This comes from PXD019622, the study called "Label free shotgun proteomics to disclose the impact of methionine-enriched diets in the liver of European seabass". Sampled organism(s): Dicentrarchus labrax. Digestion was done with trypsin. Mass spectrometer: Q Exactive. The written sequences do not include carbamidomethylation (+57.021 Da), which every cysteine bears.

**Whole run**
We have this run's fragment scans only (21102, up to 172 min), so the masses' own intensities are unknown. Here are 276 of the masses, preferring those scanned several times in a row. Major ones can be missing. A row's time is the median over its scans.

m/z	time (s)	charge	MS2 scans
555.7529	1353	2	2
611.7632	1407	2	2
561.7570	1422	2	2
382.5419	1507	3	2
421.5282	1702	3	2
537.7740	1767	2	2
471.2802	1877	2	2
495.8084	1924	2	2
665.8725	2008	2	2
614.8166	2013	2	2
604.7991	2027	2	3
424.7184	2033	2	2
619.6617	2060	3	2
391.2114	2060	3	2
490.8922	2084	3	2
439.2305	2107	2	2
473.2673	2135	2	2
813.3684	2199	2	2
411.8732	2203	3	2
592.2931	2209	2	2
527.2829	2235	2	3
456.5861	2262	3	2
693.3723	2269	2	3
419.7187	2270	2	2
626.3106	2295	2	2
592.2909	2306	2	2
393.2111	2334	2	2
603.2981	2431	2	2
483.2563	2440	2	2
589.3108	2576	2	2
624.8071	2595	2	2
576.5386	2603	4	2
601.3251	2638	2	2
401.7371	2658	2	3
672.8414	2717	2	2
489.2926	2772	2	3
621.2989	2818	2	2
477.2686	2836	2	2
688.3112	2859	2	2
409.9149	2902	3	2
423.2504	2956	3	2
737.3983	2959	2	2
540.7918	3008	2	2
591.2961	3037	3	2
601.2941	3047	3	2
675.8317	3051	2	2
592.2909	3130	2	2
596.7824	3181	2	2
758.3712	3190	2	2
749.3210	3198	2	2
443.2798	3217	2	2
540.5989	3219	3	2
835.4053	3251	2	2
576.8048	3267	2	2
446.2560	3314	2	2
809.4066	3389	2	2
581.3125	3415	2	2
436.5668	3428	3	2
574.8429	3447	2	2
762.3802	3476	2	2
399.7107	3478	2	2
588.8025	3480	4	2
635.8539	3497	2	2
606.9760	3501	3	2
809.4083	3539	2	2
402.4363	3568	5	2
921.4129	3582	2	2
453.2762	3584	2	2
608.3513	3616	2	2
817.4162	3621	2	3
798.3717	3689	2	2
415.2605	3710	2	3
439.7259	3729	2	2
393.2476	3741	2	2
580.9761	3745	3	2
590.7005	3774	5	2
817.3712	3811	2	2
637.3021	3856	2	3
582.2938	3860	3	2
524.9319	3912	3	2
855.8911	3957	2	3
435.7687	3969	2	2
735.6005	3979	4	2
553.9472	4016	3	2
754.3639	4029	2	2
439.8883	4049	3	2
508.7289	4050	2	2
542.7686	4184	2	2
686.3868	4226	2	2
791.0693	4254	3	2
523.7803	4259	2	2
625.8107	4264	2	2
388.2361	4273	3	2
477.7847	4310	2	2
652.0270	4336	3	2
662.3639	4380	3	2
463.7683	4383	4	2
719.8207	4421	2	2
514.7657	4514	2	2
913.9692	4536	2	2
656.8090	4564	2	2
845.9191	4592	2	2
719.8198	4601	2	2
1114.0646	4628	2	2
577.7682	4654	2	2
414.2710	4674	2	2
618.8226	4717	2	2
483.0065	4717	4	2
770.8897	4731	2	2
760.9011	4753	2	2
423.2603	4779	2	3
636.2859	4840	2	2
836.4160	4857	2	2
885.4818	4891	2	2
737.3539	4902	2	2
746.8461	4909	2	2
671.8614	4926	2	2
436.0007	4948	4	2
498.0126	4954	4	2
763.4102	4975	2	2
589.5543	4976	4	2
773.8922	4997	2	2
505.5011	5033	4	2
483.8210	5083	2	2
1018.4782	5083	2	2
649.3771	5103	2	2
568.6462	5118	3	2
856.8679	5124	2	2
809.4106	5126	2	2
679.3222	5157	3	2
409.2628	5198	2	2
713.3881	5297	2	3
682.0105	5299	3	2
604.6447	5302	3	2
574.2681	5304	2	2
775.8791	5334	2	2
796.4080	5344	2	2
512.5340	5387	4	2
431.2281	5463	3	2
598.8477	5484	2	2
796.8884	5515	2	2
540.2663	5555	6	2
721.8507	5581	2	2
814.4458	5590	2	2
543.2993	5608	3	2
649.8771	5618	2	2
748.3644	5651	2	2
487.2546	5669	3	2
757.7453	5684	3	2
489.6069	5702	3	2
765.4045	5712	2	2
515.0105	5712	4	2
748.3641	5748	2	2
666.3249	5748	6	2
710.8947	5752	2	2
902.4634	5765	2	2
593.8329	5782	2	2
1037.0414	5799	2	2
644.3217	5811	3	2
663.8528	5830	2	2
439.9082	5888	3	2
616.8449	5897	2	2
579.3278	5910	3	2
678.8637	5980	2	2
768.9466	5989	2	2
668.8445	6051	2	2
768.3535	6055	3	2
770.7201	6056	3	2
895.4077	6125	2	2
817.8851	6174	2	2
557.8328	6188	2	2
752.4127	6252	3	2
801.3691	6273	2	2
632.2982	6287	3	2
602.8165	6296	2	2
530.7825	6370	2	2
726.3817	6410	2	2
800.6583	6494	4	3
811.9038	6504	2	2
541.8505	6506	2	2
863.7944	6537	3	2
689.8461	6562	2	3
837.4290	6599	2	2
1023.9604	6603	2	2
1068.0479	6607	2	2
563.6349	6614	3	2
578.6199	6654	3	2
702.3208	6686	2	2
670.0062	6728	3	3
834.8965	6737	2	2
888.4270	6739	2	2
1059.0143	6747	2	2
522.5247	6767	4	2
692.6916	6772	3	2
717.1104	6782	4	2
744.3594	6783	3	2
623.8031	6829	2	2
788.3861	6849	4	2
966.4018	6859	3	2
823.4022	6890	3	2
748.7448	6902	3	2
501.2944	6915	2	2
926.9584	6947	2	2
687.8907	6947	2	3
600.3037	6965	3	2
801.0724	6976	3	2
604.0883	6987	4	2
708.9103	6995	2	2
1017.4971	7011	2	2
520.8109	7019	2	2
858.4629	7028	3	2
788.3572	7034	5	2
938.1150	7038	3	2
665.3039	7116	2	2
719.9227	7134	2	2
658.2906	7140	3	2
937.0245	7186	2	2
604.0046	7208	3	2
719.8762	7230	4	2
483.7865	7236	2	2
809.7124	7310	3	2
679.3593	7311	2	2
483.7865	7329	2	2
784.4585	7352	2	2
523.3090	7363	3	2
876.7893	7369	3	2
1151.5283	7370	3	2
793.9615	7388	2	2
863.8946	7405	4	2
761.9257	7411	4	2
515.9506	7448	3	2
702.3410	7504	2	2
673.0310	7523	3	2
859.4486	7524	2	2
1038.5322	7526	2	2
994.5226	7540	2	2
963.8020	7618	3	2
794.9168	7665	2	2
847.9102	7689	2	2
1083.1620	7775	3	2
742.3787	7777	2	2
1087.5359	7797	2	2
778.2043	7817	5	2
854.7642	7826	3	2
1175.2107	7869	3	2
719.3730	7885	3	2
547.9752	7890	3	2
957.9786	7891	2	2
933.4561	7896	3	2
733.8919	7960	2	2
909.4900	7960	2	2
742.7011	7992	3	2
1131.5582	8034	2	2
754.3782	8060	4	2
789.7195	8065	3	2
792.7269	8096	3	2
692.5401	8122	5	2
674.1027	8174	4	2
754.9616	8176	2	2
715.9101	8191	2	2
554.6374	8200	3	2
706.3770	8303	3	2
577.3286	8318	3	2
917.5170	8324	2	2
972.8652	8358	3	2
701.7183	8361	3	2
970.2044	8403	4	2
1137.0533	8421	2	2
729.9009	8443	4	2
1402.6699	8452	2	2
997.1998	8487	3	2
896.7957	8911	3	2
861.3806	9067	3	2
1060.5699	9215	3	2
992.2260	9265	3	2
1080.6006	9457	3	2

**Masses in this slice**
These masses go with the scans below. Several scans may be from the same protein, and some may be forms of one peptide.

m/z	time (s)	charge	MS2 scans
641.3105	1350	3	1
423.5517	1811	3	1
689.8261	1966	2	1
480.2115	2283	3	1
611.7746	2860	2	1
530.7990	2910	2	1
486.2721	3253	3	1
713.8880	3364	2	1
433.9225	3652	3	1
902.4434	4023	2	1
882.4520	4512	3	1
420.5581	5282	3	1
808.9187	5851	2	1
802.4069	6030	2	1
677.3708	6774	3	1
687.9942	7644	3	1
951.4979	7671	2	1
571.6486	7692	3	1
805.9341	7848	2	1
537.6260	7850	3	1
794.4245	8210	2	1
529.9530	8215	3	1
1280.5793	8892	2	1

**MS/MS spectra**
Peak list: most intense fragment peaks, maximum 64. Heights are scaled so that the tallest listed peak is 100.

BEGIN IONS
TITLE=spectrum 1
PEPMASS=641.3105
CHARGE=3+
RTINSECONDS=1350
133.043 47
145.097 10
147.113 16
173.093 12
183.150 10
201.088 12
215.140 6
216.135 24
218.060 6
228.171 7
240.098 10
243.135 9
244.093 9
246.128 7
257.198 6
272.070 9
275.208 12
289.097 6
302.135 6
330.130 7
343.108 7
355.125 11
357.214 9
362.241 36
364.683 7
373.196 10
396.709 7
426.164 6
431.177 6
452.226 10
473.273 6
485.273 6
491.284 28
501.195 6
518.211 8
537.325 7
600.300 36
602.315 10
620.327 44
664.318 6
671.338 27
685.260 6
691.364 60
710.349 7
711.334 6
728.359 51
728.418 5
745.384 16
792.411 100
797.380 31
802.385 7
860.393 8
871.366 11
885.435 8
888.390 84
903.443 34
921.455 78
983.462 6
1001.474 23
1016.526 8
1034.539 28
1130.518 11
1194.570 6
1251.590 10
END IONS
Peptide: KVEQDAGCLETAEESKK 99%
From: Myosin-9 (LOC127357124, A0A8C4IEF8)
Assigned peaks: y1 147.11; y2 275.21; y3 362.24; y4 491.28; y5 620.33; y6 691.36; y7 792.41; y7 2+ 396.71; y8 921.46; y9 1034.54; y10 1194.57; y11 1251.59; b2 228.17; b3 357.21; b4 485.27; b5 600.30; b6 671.34; b7 728.36; b7 2+ 364.68; b8 888.39; b9 1001.47; b10 1130.52; y2-H2O 257.20; y4-H2O 473.27; y5-H2O 602.32; y8-H2O 903.44; y8-H2O 2+ 452.23; y9-H2O 1016.53; b7-H2O 710.35; b7-NH3 711.33; b8-NH3 871.37; b9-H2O 983.46; a8 860.39; int TA-CO 145.10; int TA 173.09; int AE 201.09; int LE-CO 215.14; int SK 216.14; int GC 218.06; int LE 243.14; int QD 244.09; int AGC 289.10; int ETA 302.14; int AEE 330.13; int ETAE 431.18; immonium C(cam) 133.04

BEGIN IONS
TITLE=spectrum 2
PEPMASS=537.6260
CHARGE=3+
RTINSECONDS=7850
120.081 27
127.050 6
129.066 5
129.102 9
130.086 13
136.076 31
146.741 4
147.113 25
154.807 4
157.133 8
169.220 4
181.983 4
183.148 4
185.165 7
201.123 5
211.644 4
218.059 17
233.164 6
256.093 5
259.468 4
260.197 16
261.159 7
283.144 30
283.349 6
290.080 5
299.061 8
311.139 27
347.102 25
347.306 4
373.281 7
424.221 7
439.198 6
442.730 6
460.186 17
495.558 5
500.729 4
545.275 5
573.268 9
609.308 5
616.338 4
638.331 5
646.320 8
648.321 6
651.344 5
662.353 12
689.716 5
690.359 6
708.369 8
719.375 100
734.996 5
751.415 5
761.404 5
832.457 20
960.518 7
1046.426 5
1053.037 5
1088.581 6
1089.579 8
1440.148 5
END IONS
Peptide: YFLVGAGAIGCELLK 99%
From: E1 ubiquitin-activating enzyme (A0A8C4HKC1)
Assigned peaks: y1 147.11; y2 260.20; y3 373.28; y5 662.35; y6 719.38; y7 832.46; y9 960.52; y11 1088.58; b2 311.14; b3 424.22; b6 651.34; b7 708.37; y1-H2O 129.10; y1-NH3 130.09; b7-H2O 690.36; b8-H2O 761.40; a2 283.14; int GA 129.07; int GC 218.06; int FL-CO 233.16; int FL 261.16; int CE 290.08; int GCE 347.10; int IGCE 460.19; immonium F 120.08; immonium Y 136.08; y11 isotope 1089.58

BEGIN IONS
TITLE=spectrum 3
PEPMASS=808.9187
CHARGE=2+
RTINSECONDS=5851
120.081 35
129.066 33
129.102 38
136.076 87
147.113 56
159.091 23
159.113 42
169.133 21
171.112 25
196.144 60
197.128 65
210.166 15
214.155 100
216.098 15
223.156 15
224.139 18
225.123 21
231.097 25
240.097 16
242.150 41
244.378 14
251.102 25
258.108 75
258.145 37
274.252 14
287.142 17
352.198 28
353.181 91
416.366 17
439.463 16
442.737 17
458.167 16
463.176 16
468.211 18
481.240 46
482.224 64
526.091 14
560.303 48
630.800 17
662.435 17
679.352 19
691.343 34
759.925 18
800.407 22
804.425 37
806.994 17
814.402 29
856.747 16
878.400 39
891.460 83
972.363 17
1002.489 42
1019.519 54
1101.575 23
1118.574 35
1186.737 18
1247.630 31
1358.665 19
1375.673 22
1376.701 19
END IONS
Peptide: QIQEVQSLMGNLEK 99%
From: Golgi SNAP receptor complex member 2 (gosr2, A0A8P4GM55)
Assigned peaks: y1 147.11; y5 560.30; y6 691.34; y7 804.43; y8 891.46; y9 1019.52; y11 1247.63; b2 242.15; y1-H2O 129.10; y2-H2O 258.15; y9-NH3 1002.49; y12-NH3 1358.67; b2-H2O 224.14; b2-NH3 225.12; b3-H2O 352.20; b3-NH3 353.18; b4-H2O 481.24; b4-NH3 482.22; a2 214.16; precursor-NH3 2+ 800.41; int QS 216.10; int QE-H2O 240.10; int QE 258.11

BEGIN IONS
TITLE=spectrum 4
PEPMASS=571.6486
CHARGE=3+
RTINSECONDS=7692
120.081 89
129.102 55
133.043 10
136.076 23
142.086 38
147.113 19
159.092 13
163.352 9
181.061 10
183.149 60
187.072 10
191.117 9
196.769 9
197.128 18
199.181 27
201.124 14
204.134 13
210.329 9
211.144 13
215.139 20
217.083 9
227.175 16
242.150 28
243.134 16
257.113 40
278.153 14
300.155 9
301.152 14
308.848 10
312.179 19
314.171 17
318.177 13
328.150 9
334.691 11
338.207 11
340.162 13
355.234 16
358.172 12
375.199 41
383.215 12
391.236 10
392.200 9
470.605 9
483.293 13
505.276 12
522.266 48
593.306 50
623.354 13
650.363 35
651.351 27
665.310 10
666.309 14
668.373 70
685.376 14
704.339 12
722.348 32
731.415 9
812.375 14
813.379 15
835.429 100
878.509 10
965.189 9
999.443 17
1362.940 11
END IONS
Peptide: QLLQANPILEAFGNGK 99%
From: Myosin-9 (LOC127357124, A0A8C4IEF8)
Assigned peaks: y1 147.11; y2 204.13; y3 318.18; y4 375.20; y5 522.27; y6 593.31; y7 722.35; y8 835.43; b2 242.15; b3 355.23; b4 483.29; b6 668.37; b8 878.51; y1-H2O 129.10; y3-NH3 301.15; y4-NH3 358.17; y7-H2O 704.34; b3-NH3 338.21; b6-H2O 650.36; b6-NH3 651.35; int PI-CO 183.15; int LL-CO 199.18; int PI 211.14; int LE-CO 215.14; int LL 227.18; int LE 243.13; int LEA 314.17; immonium F 120.08

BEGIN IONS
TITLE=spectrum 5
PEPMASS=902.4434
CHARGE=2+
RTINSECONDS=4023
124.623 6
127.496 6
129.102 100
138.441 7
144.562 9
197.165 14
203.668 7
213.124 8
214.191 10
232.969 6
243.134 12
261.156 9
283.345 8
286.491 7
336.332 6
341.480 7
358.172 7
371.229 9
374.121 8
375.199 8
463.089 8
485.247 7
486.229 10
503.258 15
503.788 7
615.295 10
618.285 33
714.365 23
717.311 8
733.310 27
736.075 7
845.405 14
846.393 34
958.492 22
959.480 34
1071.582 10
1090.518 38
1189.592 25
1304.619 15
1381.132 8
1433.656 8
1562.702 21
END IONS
Peptide: KIEEDVMLLDDQNNK 99%
From: Myosin-9 (LOC127357124, A0A8C4IEF8)
Assigned peaks: y2 261.16; y3 375.20; y4 503.26; y5 618.29; y6 733.31; y7 846.39; y8 959.48; y9 1090.52; y10 1189.59; y11 1304.62; y12 1433.66; y13 1562.70; b3 371.23; b5 615.30; b6 714.37; b7 845.41; b8 958.49; b9 1071.58; y1-H2O 129.10; y3-NH3 358.17; y4-H2O 485.25; y4-NH3 486.23; a2 214.19; int IE 243.13; int EED 374.12

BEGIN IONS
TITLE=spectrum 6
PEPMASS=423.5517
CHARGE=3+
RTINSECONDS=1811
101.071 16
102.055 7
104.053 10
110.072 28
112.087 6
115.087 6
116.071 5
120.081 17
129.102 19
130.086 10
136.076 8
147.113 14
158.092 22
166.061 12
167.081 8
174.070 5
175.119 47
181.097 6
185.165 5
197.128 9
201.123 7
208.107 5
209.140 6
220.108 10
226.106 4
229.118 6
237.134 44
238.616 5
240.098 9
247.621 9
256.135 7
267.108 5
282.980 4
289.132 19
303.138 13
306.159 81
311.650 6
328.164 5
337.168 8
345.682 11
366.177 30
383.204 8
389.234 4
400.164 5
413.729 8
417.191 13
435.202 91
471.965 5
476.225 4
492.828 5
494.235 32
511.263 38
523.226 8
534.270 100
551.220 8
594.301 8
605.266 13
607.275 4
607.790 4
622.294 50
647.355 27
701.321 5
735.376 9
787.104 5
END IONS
Peptide: VHEQQLVEMR 99%
From: Myosin-9 (LOC127357124, A0A8C4IEF8)
Assigned peaks: y1 175.12; y2 306.16; y3 435.20; y4 534.27; y5 647.36; b2 237.13; b3 366.18; b4 494.24; b4 2+ 247.62; b5 622.29; b5 2+ 311.65; b6 735.38; y1-NH3 158.09; y2-NH3 289.13; y3-H2O 417.19; b4-H2O 476.23; b4-H2O 2+ 238.62; b5-NH3 605.27; b5-NH3 2+ 303.14; a2 209.14; a5 594.30; int VE-CO 201.12; int VE 229.12; int HE 267.11; int HEQQ 523.23; immonium Q 101.07; immonium E 102.06; immonium M 104.05; immonium H 110.07; immonium R-NH3 112.09

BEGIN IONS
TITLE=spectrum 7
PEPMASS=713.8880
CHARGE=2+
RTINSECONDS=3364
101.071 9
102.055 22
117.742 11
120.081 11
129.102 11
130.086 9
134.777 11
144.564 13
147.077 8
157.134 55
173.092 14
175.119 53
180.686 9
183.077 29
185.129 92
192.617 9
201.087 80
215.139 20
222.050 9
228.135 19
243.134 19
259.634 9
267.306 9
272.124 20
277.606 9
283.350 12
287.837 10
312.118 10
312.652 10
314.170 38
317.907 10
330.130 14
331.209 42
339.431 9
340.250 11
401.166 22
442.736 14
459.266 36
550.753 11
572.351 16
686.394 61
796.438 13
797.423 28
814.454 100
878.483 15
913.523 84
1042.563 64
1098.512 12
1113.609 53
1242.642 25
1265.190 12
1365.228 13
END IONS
Peptide: IAEAEVQNLQGVR 99%
From: ubiquitinyl hydrolase 1 (otud6b, A0A8C4H403)
Assigned peaks: y1 175.12; y3 331.21; y4 459.27; y5 572.35; y6 686.39; y7 814.45; y8 913.52; y9 1042.56; y10 1113.61; y11 1242.64; b2 185.13; b3 314.17; y7-NH3 797.42; a2 157.13; int AE-CO 173.09; int AE-H2O 183.08; int AE 201.09; int VQ 228.14; int AEA 272.12; int EAE-H2O 312.12; int EAE 330.13; int AEAE 401.17; immonium Q 101.07; immonium E 102.06

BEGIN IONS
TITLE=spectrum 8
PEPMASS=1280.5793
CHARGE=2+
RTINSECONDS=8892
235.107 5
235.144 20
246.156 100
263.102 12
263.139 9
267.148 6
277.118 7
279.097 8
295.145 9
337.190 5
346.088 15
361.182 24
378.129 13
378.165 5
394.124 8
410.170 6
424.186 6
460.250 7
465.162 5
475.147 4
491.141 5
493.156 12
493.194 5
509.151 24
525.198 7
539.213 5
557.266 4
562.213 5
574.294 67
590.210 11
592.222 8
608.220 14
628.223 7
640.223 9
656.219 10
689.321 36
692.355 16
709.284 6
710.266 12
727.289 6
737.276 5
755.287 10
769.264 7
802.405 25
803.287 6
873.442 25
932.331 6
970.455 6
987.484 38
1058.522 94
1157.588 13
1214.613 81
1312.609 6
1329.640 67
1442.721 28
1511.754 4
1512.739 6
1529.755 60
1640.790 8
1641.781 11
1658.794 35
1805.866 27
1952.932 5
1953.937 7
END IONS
Peptide: VYDDDFFESLDGVANALDNVDAR 99%
From: E1 ubiquitin-activating enzyme (A0A8C4HKC1)
Assigned peaks: y2 246.16; y3 361.18; y4 460.25; y5 574.29; y6 689.32; y7 802.41; y8 873.44; y9 987.48; y10 1058.52; y11 1157.59; y12 1214.61; y13 1329.64; y14 1442.72; y15 1529.76; y16 1658.79; y17 1805.87; y18 1952.93; b2 263.14; b3 378.17; b4 493.19; b5 608.22; b6 755.29; y5-NH3 557.27; y9-NH3 970.46; y13-NH3 1312.61; y15-H2O 1511.75; y15-NH3 1512.74; y16-H2O 1640.79; y16-NH3 1641.78; b5-H2O 590.21; b6-H2O 737.28; a2 235.14; a6 727.29; int DF-CO 235.11; int DF 263.10; int FF-CO 267.15; int FE 277.12; int YD 279.10; int FF 295.15; int DDD 346.09; int DDF 378.13; int YDD 394.12; int DFF 410.17; int FFE 424.19; int DDDF 493.16; int YDDD 509.15; int DDFF 525.20; int DFFE 539.21; y18 isotope 1953.94

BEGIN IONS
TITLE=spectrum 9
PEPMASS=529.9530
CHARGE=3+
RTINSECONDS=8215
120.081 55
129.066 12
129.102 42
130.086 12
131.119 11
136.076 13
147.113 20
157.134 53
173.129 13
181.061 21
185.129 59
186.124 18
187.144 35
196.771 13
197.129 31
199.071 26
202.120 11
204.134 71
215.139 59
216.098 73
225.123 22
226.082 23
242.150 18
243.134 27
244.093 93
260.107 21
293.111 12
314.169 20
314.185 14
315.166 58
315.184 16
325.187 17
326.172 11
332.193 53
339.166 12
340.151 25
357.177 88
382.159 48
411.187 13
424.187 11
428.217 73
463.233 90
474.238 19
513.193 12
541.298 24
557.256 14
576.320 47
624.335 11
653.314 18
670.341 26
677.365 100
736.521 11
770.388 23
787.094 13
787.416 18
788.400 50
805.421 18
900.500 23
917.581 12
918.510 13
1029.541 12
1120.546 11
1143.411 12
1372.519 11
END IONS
Peptide: NELAIELQTLMQGK 99%
From: Myosin-9 (LOC127357124, A0A8C4IEF8)
Assigned peaks: y1 147.11; y2 204.13; y3 332.19; y4 463.23; y5 576.32; y6 677.37; y7 805.42; y8 918.51; b2 244.09; b3 357.18; b4 428.22; b5 541.30; b6 670.34; y1-H2O 129.10; y1-NH3 130.09; y2-H2O 186.12; y3-H2O 314.19; y3-NH3 315.17; y7-H2O 787.42; y7-NH3 788.40; y8-H2O 900.50; y9-H2O 1029.54; b2-H2O 226.08; b3-H2O 339.17; b3-NH3 340.15; b4-NH3 411.19; b6-NH3 653.31; a2 216.10; int LA-CO 157.13; int LA 185.13; int TL-CO 187.14; int TL-H2O 197.13; int TL 215.14; int EL-H2O 225.12; int LQ 242.15; int EL 243.13; int MQ 260.11; int ELA 314.17; int QTLM 474.24

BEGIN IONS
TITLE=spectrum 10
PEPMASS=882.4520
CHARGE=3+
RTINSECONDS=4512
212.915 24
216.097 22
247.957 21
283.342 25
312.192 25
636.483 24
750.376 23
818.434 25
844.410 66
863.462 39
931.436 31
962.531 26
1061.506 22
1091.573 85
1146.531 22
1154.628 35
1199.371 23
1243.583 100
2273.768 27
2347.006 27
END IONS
Peptide: ILQEHELVEPLTPSGASPNQAQMR 90%
From: Receptor protein-tyrosine kinase (erbb2, A0A8C4F0S9)
Assigned peaks: y7 844.41; y8 931.44; y11 1146.53; y12 1243.58; b6 750.38; b7 863.46; b8 962.53; b9 1091.57; int SGA 216.10; int PLT 312.19

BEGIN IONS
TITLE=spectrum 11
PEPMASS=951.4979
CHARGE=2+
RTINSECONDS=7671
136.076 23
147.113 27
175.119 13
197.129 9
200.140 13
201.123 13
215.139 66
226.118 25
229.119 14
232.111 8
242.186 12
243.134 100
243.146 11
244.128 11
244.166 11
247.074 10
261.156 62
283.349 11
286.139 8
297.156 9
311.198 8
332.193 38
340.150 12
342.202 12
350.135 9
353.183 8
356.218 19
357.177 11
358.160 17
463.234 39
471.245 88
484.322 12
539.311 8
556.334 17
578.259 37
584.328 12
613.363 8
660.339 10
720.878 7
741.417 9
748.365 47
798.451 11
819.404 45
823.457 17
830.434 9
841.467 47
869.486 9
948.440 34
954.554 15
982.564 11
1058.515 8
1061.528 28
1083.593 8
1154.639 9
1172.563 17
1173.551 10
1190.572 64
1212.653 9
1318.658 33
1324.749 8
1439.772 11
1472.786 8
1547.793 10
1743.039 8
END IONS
Peptide: LELDLKELEAGIDMANK 99%
From: Myosin-9 (LOC127357124, A0A8C4IEF8)
Assigned peaks: y1 147.11; y2 261.16; y3 332.19; y4 463.23; y5 578.26; y7 748.37; y8 819.40; y9 948.44; y10 1061.53; y11 1190.57; y12 1318.66; y15 2+ 830.43; b2 243.13; b3 356.22; b4 471.25; b5 584.33; b7 841.47; b8 954.55; b9 1083.59; b10 1154.64; b13 1439.77; y2-H2O 243.15; y2-NH3 244.13; y11-H2O 1172.56; y11-NH3 1173.55; b7-H2O 823.46; a2 215.14; a5 556.33; int LD-CO 201.12; int LD 229.12; int LK 242.19; int DM 247.07; int GID 286.14; int ELD-H2O 340.15; int LDL 342.20; int AGID 357.18; int ELD 358.16
Apparently also in the isolation window: DAYVAESWLAGQEPLVR (2+), giving y1 175.12; b3 350.14; y4 484.32; y5 613.36; y7 798.45; y8 869.49; y9 982.56

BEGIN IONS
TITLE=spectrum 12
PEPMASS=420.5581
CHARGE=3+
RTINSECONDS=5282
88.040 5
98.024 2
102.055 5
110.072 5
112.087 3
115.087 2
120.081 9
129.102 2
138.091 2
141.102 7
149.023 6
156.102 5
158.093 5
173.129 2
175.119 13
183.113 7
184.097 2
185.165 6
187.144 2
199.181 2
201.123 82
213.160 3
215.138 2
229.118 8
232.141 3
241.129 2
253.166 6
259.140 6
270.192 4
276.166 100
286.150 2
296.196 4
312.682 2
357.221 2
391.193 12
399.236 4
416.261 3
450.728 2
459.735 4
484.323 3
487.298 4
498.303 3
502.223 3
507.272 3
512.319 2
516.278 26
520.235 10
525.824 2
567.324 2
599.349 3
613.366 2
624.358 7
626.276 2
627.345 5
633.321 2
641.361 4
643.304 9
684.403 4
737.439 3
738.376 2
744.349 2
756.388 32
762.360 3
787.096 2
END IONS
Peptide: DLIRELEDTR 99%
From: Myosin-9 (LOC127357124, A0A8C4IEF8)
Assigned peaks: y1 175.12; y2 276.17; y3 391.19; y4 520.24; y5 633.32; y6 762.36; y7 2+ 459.74; y8 2+ 516.28; b2 229.12; b4 498.30; b5 627.35; y1-NH3 158.09; y2-NH3 259.14; y4-H2O 502.22; y6-H2O 744.35; y7-H2O 2+ 450.73; y8-H2O 2+ 507.27; a1 88.04; a2 201.12; a5 599.35; int IR 270.19; int RE 286.15; int IRE 399.24; int LIRE 512.32; immonium E 102.06; immonium R-NH3 112.09

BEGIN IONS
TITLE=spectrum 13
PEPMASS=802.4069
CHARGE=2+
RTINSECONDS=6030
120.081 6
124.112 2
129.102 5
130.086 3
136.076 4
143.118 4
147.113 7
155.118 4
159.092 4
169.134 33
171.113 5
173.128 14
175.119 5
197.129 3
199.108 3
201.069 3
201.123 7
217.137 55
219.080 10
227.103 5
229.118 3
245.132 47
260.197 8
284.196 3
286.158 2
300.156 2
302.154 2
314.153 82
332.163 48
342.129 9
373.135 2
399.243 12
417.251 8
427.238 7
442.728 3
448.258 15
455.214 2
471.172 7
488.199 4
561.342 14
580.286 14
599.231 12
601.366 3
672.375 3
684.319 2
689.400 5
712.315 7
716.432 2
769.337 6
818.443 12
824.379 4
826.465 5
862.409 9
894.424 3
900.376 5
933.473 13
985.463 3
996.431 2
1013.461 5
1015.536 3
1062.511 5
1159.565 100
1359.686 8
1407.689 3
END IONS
Peptide: IMSIPEDEQIGMLK 99%
From: Myosin-9 (LOC127357124, A0A8C4IEF8)
Assigned peaks: y1 147.11; y2 260.20; y4 448.26; y5 561.34; y6 689.40; y7 818.44; y8 933.47; y9 1062.51; y10 1159.57; y10 2+ 580.29; y12 1359.69; b2 245.13; b3 332.16; y1-H2O 129.10; y1-NH3 130.09; y6-NH3 672.38; b3-H2O 314.15; b4-H2O 427.24; a2 217.14; int IG-CO 143.12; int IG 171.11; int SI-CO 173.13; int PE-CO 199.11; int MS-H2O 201.07; int SI 201.12; int MS 219.08; int PE 227.10; int IGM 302.15; int PED 342.13; int DEQ 373.14; int IPED 455.21; int PEDE 471.17; int PEDEQ 599.23; int PEDEQI 712.32

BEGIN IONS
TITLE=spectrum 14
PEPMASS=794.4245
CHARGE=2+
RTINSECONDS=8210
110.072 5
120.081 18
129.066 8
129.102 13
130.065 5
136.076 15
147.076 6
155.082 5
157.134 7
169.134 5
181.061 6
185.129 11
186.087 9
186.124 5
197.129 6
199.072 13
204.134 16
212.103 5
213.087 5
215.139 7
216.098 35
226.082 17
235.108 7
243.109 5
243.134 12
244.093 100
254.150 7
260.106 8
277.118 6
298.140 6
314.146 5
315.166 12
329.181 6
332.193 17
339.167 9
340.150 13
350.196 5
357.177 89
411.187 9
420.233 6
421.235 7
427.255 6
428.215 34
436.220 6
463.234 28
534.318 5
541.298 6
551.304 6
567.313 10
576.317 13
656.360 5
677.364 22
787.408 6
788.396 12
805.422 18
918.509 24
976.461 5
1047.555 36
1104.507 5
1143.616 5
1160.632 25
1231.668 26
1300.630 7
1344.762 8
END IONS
The same neutral mass as scan 9, at another charge and at about the same time. Shared peaks include that scan's b5, y2, y3, y4, y5, y6, y7 and y8.
Peptide: NELAIELQTLMQGK 99%
From: Myosin-9 (LOC127357124, A0A8C4IEF8)
Assigned peaks: y2 204.13; y3 332.19; y4 463.23; y5 576.32; y6 677.36; y7 805.42; y8 918.51; y9 1047.56; y10 1160.63; y11 1231.67; y12 1344.76; b2 244.09; b3 357.18; b4 428.22; b5 541.30; y1-H2O 129.10; y2-H2O 186.12; y3-NH3 315.17; y7-H2O 787.41; y7-NH3 788.40; y10-NH3 1143.62; b2-H2O 226.08; b3-H2O 339.17; b3-NH3 340.15; b4-NH3 411.19; a2 216.10; a3 329.18; int LA-CO 157.13; int LA 185.13; int QG 186.09; int TL-H2O 197.13; int TL 215.14; int EL 243.13; int MQ 260.11; int ELAI 427.26

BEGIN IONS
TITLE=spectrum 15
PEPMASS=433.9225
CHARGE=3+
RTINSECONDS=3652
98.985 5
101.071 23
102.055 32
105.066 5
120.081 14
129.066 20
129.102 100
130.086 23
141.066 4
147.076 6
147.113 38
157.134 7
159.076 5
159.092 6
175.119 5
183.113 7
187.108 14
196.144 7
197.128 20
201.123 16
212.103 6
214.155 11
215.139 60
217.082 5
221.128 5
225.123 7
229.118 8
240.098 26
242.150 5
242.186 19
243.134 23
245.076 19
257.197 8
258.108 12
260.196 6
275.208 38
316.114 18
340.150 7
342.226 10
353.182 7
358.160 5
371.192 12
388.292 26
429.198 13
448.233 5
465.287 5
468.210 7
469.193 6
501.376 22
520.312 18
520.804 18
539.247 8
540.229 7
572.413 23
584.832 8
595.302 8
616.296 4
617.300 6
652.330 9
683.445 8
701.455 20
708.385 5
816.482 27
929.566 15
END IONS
Peptide: LEQLDEALLKK 99%
From: E1 ubiquitin-activating enzyme (A0A8C4HKC1)
Assigned peaks: y1 147.11; y2 275.21; y3 388.29; y4 501.38; y5 572.41; y6 701.46; y7 816.48; y8 929.57; y8 2+ 465.29; b2 243.13; b3 371.19; y1-H2O 129.10; y1-NH3 130.09; y2-H2O 257.20; y6-H2O 683.45; y6-H2O 2+ 342.23; y9-H2O 2+ 520.31; y9-NH3 2+ 520.80; y10-H2O 2+ 584.83; b2-H2O 225.12; b3-H2O 353.18; a2 215.14; int LD-CO 201.12; int QL-CO 214.16; int DE-CO 217.08; int LD 229.12; int EQ-H2O 240.10; int QL 242.15; int LK 242.19; int DE 245.08; int EQ 258.11; int DEA 316.11; int LDE-H2O 340.15; int LDE 358.16; int LDEA 429.20; immonium Q 101.07; immonium E 102.06

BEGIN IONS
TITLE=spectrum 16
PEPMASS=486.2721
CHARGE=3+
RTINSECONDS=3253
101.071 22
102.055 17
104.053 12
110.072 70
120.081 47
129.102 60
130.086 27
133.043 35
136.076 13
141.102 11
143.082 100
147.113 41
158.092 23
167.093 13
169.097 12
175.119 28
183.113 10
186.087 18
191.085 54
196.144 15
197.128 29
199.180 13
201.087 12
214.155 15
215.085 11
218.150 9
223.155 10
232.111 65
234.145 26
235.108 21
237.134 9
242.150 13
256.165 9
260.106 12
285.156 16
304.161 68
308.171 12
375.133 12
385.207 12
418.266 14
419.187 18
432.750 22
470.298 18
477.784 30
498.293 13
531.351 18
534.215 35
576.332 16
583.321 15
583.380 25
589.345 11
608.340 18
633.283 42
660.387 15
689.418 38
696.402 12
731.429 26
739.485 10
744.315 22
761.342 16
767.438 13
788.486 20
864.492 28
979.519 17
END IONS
Peptide: LKEVILQVDDER 99%
From: Myosin-9 (LOC127357124, A0A8C4IEF8)
Assigned peaks: y1 175.12; y2 304.16; y3 419.19; y4 534.22; y5 633.28; y6 761.34; b4 470.30; b5 583.38; y1-NH3 158.09; y6-NH3 744.32; immonium Q 101.07; immonium E 102.06

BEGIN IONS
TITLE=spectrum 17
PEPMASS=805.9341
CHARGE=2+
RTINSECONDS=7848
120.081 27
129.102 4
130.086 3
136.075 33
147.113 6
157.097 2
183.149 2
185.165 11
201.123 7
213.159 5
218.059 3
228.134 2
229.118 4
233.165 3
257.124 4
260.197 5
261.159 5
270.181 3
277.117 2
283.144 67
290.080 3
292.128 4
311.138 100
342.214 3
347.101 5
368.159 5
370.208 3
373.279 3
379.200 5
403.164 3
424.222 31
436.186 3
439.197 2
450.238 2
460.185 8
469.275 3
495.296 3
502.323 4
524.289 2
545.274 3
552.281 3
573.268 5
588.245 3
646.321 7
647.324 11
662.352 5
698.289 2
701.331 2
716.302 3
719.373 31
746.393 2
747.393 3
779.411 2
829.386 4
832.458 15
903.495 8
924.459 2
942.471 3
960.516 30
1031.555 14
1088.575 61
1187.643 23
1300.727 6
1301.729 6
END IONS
The same neutral mass as scan 2, at another charge and at about the same time. Recurring here: that scan's y1, y2, y3, y5, y6, y7, y9 and y11.
Peptide: YFLVGAGAIGCELLK 99%
From: E1 ubiquitin-activating enzyme (A0A8C4HKC1)
Assigned peaks: y1 147.11; y2 260.20; y3 373.28; y4 502.32; y5 662.35; y6 719.37; y7 832.46; y8 903.50; y9 960.52; y10 1031.56; y11 1088.58; y12 1187.64; y13 1300.73; b2 311.14; b3 424.22; b8 779.41; y1-H2O 129.10; y1-NH3 130.09; a2 283.14; int VG 157.10; int LV-CO 185.17; int LV 213.16; int GC 218.06; int VGA 228.13; int FL-CO 233.17; int GAGA 257.12; int FL 261.16; int LVG 270.18; int CE 290.08; int GCE 347.10; int CEL 403.16; int IGCE 460.19; immonium F 120.08; immonium Y 136.08; y13 isotope 1301.73

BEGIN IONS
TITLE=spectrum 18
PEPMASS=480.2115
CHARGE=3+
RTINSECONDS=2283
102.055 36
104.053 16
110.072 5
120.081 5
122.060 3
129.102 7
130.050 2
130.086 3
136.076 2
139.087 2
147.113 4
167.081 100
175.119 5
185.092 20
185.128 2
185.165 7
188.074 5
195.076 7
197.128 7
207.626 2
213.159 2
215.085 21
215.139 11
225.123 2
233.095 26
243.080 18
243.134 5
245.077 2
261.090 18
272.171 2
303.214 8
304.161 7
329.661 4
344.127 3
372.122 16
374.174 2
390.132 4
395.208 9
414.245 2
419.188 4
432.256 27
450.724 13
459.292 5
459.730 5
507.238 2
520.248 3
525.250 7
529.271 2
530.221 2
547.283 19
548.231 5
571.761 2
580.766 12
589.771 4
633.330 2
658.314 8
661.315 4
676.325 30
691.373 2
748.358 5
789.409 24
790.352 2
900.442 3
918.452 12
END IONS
Peptide: EMEMELEDERK 99%
From: Myosin-9 (LOC127357124, A0A8C4IEF8)
Assigned peaks: y1 147.11; y2 303.21; y3 432.26; y4 547.28; y5 676.33; y6 789.41; y6 2+ 395.21; y7 918.45; y7 2+ 459.73; y8 2+ 525.25; y9 2+ 589.77; b2 261.09; b3 390.13; y1-H2O 129.10; y1-NH3 130.09; y3-H2O 414.25; y3-H2O 2+ 207.63; y4-H2O 529.27; y5-H2O 658.31; y5-H2O 2+ 329.66; y7-H2O 900.44; y7-H2O 2+ 450.72; y9-H2O 2+ 580.77; b2-H2O 243.08; b3-H2O 372.12; a1 102.06; a2 233.10; int EL-CO 215.14; int EL-H2O 225.12; int EL 243.13; int ED 245.08; int MEL 374.17; int EDER 530.22; immonium M 104.05

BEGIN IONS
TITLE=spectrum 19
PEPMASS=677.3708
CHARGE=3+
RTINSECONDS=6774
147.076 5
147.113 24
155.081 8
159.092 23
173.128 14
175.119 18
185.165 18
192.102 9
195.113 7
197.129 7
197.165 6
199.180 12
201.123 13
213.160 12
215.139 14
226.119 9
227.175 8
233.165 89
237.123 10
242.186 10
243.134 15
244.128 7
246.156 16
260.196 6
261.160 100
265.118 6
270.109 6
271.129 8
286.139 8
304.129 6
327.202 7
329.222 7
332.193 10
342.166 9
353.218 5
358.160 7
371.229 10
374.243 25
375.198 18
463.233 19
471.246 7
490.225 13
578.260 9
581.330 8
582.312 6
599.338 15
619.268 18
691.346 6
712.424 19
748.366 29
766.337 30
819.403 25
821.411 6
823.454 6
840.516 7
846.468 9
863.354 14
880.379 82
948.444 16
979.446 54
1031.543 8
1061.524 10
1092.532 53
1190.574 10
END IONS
Relative to scan 11, this peptide measures about 128.11 Da heavier. Recurring here: scan 11's y3, y4, y5, y7, y8, y9, y10 and y11. Moved by the same mass: scan 11's b5 to 712.42 (b6 here).
Peptide: KLELDLKELEAGIDMANK 90%
From: Myosin-9 (LOC127357124, A0A8C4IEF8)
Assigned peaks: y1 147.11; y3 332.19; y4 463.23; y5 578.26; y6 691.35; y7 748.37; y8 819.40; y9 948.44; y10 1061.52; y11 1190.57; b2 242.19; b3 371.23; b5 599.34; b6 712.42; b7 840.52; y2-NH3 244.13; b3-H2O 353.22; b5-H2O 581.33; b5-NH3 582.31; int GID 286.14; int ELD 358.16; int LELD 471.25

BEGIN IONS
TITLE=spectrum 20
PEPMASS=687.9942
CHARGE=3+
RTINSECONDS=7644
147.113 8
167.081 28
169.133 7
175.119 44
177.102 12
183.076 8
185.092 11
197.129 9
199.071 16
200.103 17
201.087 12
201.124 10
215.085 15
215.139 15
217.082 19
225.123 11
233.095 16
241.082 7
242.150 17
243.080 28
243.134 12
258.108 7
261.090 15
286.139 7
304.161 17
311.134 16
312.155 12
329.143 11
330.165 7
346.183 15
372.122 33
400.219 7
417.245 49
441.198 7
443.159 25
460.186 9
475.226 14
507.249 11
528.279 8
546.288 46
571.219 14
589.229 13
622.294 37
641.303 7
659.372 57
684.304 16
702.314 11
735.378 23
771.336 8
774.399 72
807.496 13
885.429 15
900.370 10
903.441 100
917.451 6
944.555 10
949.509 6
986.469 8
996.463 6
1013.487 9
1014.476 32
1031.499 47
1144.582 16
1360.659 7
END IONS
Peptide: EMEAQLSELQEDLELER 99%
From: Myosin-9 (LOC127357124, A0A8C4IEF8)
Assigned peaks: y1 175.12; y2 304.16; y3 417.25; y4 546.29; y5 659.37; y6 774.40; y7 903.44; y8 1031.50; y9 1144.58; y11 1360.66; b2 261.09; b5 589.23; b6 702.31; y3-NH3 400.22; y4-H2O 528.28; y7-H2O 885.43; y8-H2O 1013.49; y8-NH3 1014.48; y8-H2O 2+ 507.25; b2-H2O 243.08; b3-H2O 372.12; b4-H2O 443.16; b5-H2O 571.22; b6-H2O 684.30; b7-H2O 771.34; b8-H2O 900.37; a2 233.10; int EA-H2O 183.08; int SE-H2O 199.07; int AQ 200.10; int EA 201.09; int LS 201.12; int EL-CO 215.14; int SE 217.08; int EL-H2O 225.12; int QL 242.15; int EL 243.13; int QE 258.11; int EAQ-H2O 311.13; int LSE-H2O 312.16; int EAQ 329.14; int LSE 330.17; int MEAQ 460.19

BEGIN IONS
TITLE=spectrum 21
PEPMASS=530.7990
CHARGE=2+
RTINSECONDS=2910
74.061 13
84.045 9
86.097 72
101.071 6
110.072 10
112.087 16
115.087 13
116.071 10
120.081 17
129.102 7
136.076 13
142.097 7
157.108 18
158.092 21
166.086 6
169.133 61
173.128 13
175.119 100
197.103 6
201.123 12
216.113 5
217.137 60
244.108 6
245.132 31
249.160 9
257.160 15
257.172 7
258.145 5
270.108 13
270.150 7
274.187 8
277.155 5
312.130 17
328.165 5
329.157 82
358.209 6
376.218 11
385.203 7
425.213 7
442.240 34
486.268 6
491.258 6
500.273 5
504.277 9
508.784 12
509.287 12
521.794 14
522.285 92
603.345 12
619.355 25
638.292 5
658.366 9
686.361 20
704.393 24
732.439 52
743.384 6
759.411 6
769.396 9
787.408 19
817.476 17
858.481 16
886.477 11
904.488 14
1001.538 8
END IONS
Peptide: RGDLPFTVR 99%
From: Myosin-9 (LOC127357124, A0A8C4IEF8)
Assigned peaks: y1 175.12; y2 274.19; y5 619.36; y6 732.44; y8 904.49; b3 329.16; b4 442.24; b5 2+ 270.15; b6 686.36; b7 787.41; b8 886.48; y1-H2O 157.11; y1-NH3 158.09; y2-NH3 257.16; y3-NH3 358.21; b2-NH3 197.10; b3-NH3 312.13; b4-NH3 425.21; b7-H2O 769.40; b7-H2O 2+ 385.20; a6 658.37; a7 759.41; a8 858.48; precursor-H2O 2+ 521.79; precursor-NH3 2+ 522.29; int TV-CO 173.13; int TV 201.12; immonium T 74.06; immonium L/I 86.10; immonium R-NH3 112.09; immonium F 120.08
Apparently also in the isolation window: LMITVQTQK (2+), giving b2 245.13; y3 376.22; y4 504.28; y5 603.35; y6 704.39; y7 817.48

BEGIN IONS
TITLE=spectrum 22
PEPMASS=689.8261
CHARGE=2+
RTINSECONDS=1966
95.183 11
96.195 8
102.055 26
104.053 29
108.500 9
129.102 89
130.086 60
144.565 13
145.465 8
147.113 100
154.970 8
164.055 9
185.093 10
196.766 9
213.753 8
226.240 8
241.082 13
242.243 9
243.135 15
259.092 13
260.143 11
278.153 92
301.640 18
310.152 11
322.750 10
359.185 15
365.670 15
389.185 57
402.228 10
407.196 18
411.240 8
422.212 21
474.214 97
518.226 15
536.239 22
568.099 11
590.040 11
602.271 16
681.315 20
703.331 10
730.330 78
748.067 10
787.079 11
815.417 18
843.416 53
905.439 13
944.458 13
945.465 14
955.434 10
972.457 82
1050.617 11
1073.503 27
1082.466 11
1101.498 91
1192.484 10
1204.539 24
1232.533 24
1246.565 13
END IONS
Peptide: RAMDQQLEEMK 99%
From: Myosin-9 (LOC127357124, A0A8C4IEF8)
Assigned peaks: y1 147.11; y2 278.15; y3 407.20; y4 536.24; y7 905.44; b3 359.19; b4 474.21; b5 602.27; b5 2+ 301.64; b6 730.33; b6 2+ 365.67; b7 843.42; b7 2+ 422.21; b8 972.46; b9 1101.50; b10 1232.53; y1-H2O 129.10; y1-NH3 130.09; y2-H2O 260.14; y3-H2O 389.19; y4-H2O 518.23; y10-H2O 1204.54; b8-NH3 955.43; a7 815.42; a8 944.46; a9 1073.50; precursor-NH3 2+ 681.32; int EE-H2O 241.08; int LE 243.14; int EE 259.09; immonium E 102.06; immonium M 104.05; a8 isotope 945.47

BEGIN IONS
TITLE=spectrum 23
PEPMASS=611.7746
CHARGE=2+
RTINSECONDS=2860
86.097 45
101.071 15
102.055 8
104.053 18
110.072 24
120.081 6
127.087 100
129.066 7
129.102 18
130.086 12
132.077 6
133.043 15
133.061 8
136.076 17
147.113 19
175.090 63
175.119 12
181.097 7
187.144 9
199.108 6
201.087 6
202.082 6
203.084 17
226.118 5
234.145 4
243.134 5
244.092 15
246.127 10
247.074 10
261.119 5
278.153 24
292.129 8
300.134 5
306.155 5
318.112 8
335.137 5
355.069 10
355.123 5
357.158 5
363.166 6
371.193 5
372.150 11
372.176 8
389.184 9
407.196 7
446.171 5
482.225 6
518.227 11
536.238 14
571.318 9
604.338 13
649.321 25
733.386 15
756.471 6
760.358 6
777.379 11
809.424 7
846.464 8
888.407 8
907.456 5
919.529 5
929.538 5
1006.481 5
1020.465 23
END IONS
Compared with scan 22, the neutral mass is about 156.10 Da lighter. Shared peaks include that scan's y1, y2, y3 and y4. Moved by the same mass: scan 22's b3 to 203.08 (b2 here), b4 to 318.11 (b3 here), b5 to 446.17 (b4 here).
Peptide: AMDQQLEEMK 99%
From: Myosin-9 (LOC127357124, A0A8C4IEF8)
Assigned peaks: y1 147.11; y2 278.15; y3 407.20; y4 536.24; y5 649.32; y6 777.38; y8 1020.47; b2 203.08; b3 318.11; b4 446.17; y1-H2O 129.10; y1-NH3 130.09; y3-H2O 389.18; y4-H2O 518.23; y6-NH3 760.36; y7-NH3 888.41; a2 175.09; int LE 243.13; int DQ 244.09; int MD 247.07; int QLE 371.19; int DQQ 372.15; int LEE 372.18; immonium L/I 86.10; immonium Q 101.07; immonium E 102.06; immonium M 104.05

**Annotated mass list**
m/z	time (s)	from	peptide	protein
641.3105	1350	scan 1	KVEQDAGCLETAEESKK	Myosin-9 (A0A8C4IEF8)
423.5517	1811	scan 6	VHEQQLVEMR	Myosin-9 (A0A8C4IEF8)
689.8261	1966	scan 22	RAMDQQLEEMK	Myosin-9 (A0A8C4IEF8)
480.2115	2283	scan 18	EMEMELEDERK	Myosin-9 (A0A8C4IEF8)
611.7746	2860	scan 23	AMDQQLEEMK	Myosin-9 (A0A8C4IEF8)
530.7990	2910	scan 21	RGDLPFTVR	Myosin-9 (A0A8C4IEF8)
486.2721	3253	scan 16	LKEVILQVDDER	Myosin-9 (A0A8C4IEF8)
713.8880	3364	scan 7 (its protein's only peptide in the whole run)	IAEAEVQNLQGVR	otud6b (rests on one peptide)
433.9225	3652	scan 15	LEQLDEALLKK	E1 ubiquitin-activating enzyme (A0A8C4HKC1)
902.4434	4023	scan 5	KIEEDVMLLDDQNNK	Myosin-9 (A0A8C4IEF8)
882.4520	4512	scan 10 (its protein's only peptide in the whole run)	ILQEHELVEPLTPSGASPNQAQMR	erbb2 (rests on one peptide)
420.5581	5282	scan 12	DLIRELEDTR	Myosin-9 (A0A8C4IEF8)
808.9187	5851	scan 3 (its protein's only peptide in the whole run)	QIQEVQSLMGNLEK	gosr2 (rests on one peptide)
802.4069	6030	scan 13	IMSIPEDEQIGMLK	Myosin-9 (A0A8C4IEF8)
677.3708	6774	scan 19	KLELDLKELEAGIDMANK	Myosin-9 (A0A8C4IEF8)
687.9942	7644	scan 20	EMEAQLSELQEDLELER	Myosin-9 (A0A8C4IEF8)
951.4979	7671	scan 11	LELDLKELEAGIDMANK	Myosin-9 (A0A8C4IEF8)
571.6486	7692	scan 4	QLLQANPILEAFGNGK	Myosin-9 (A0A8C4IEF8)
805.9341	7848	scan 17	YFLVGAGAIGCELLK	E1 ubiquitin-activating enzyme (A0A8C4HKC1)
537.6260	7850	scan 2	YFLVGAGAIGCELLK	E1 ubiquitin-activating enzyme (A0A8C4HKC1)
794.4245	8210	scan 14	NELAIELQTLMQGK	Myosin-9 (A0A8C4IEF8)
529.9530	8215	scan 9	NELAIELQTLMQGK	Myosin-9 (A0A8C4IEF8)
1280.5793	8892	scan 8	VYDDDFFESLDGVANALDNVDAR	E1 ubiquitin-activating enzyme (A0A8C4HKC1)

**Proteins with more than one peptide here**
- Scans 1, 4, 5, 6, 9, 11, 12, 13, 14, 16, 18, 19, 20, 21, 22 and 23: 15 peptides of Myosin-9 (LOC127357124, A0A8C4IEF8). These scans cover residues 215-230, 333-346, 978-992, 1111-1127, 1185-1194, 1230-1243, 1375-1391, 1531-1541, 1596-1606, 1617-1634, 1652-1661, 1847-1858 and 1926-1934 of its 1960 residues.
- Scans 2, 8, 15 and 17: 3 peptides of E1 ubiquitin-activating enzyme (A0A8C4HKC1). These scans cover residues 401-411, 498-512 and 585-607 of its 1083 residues.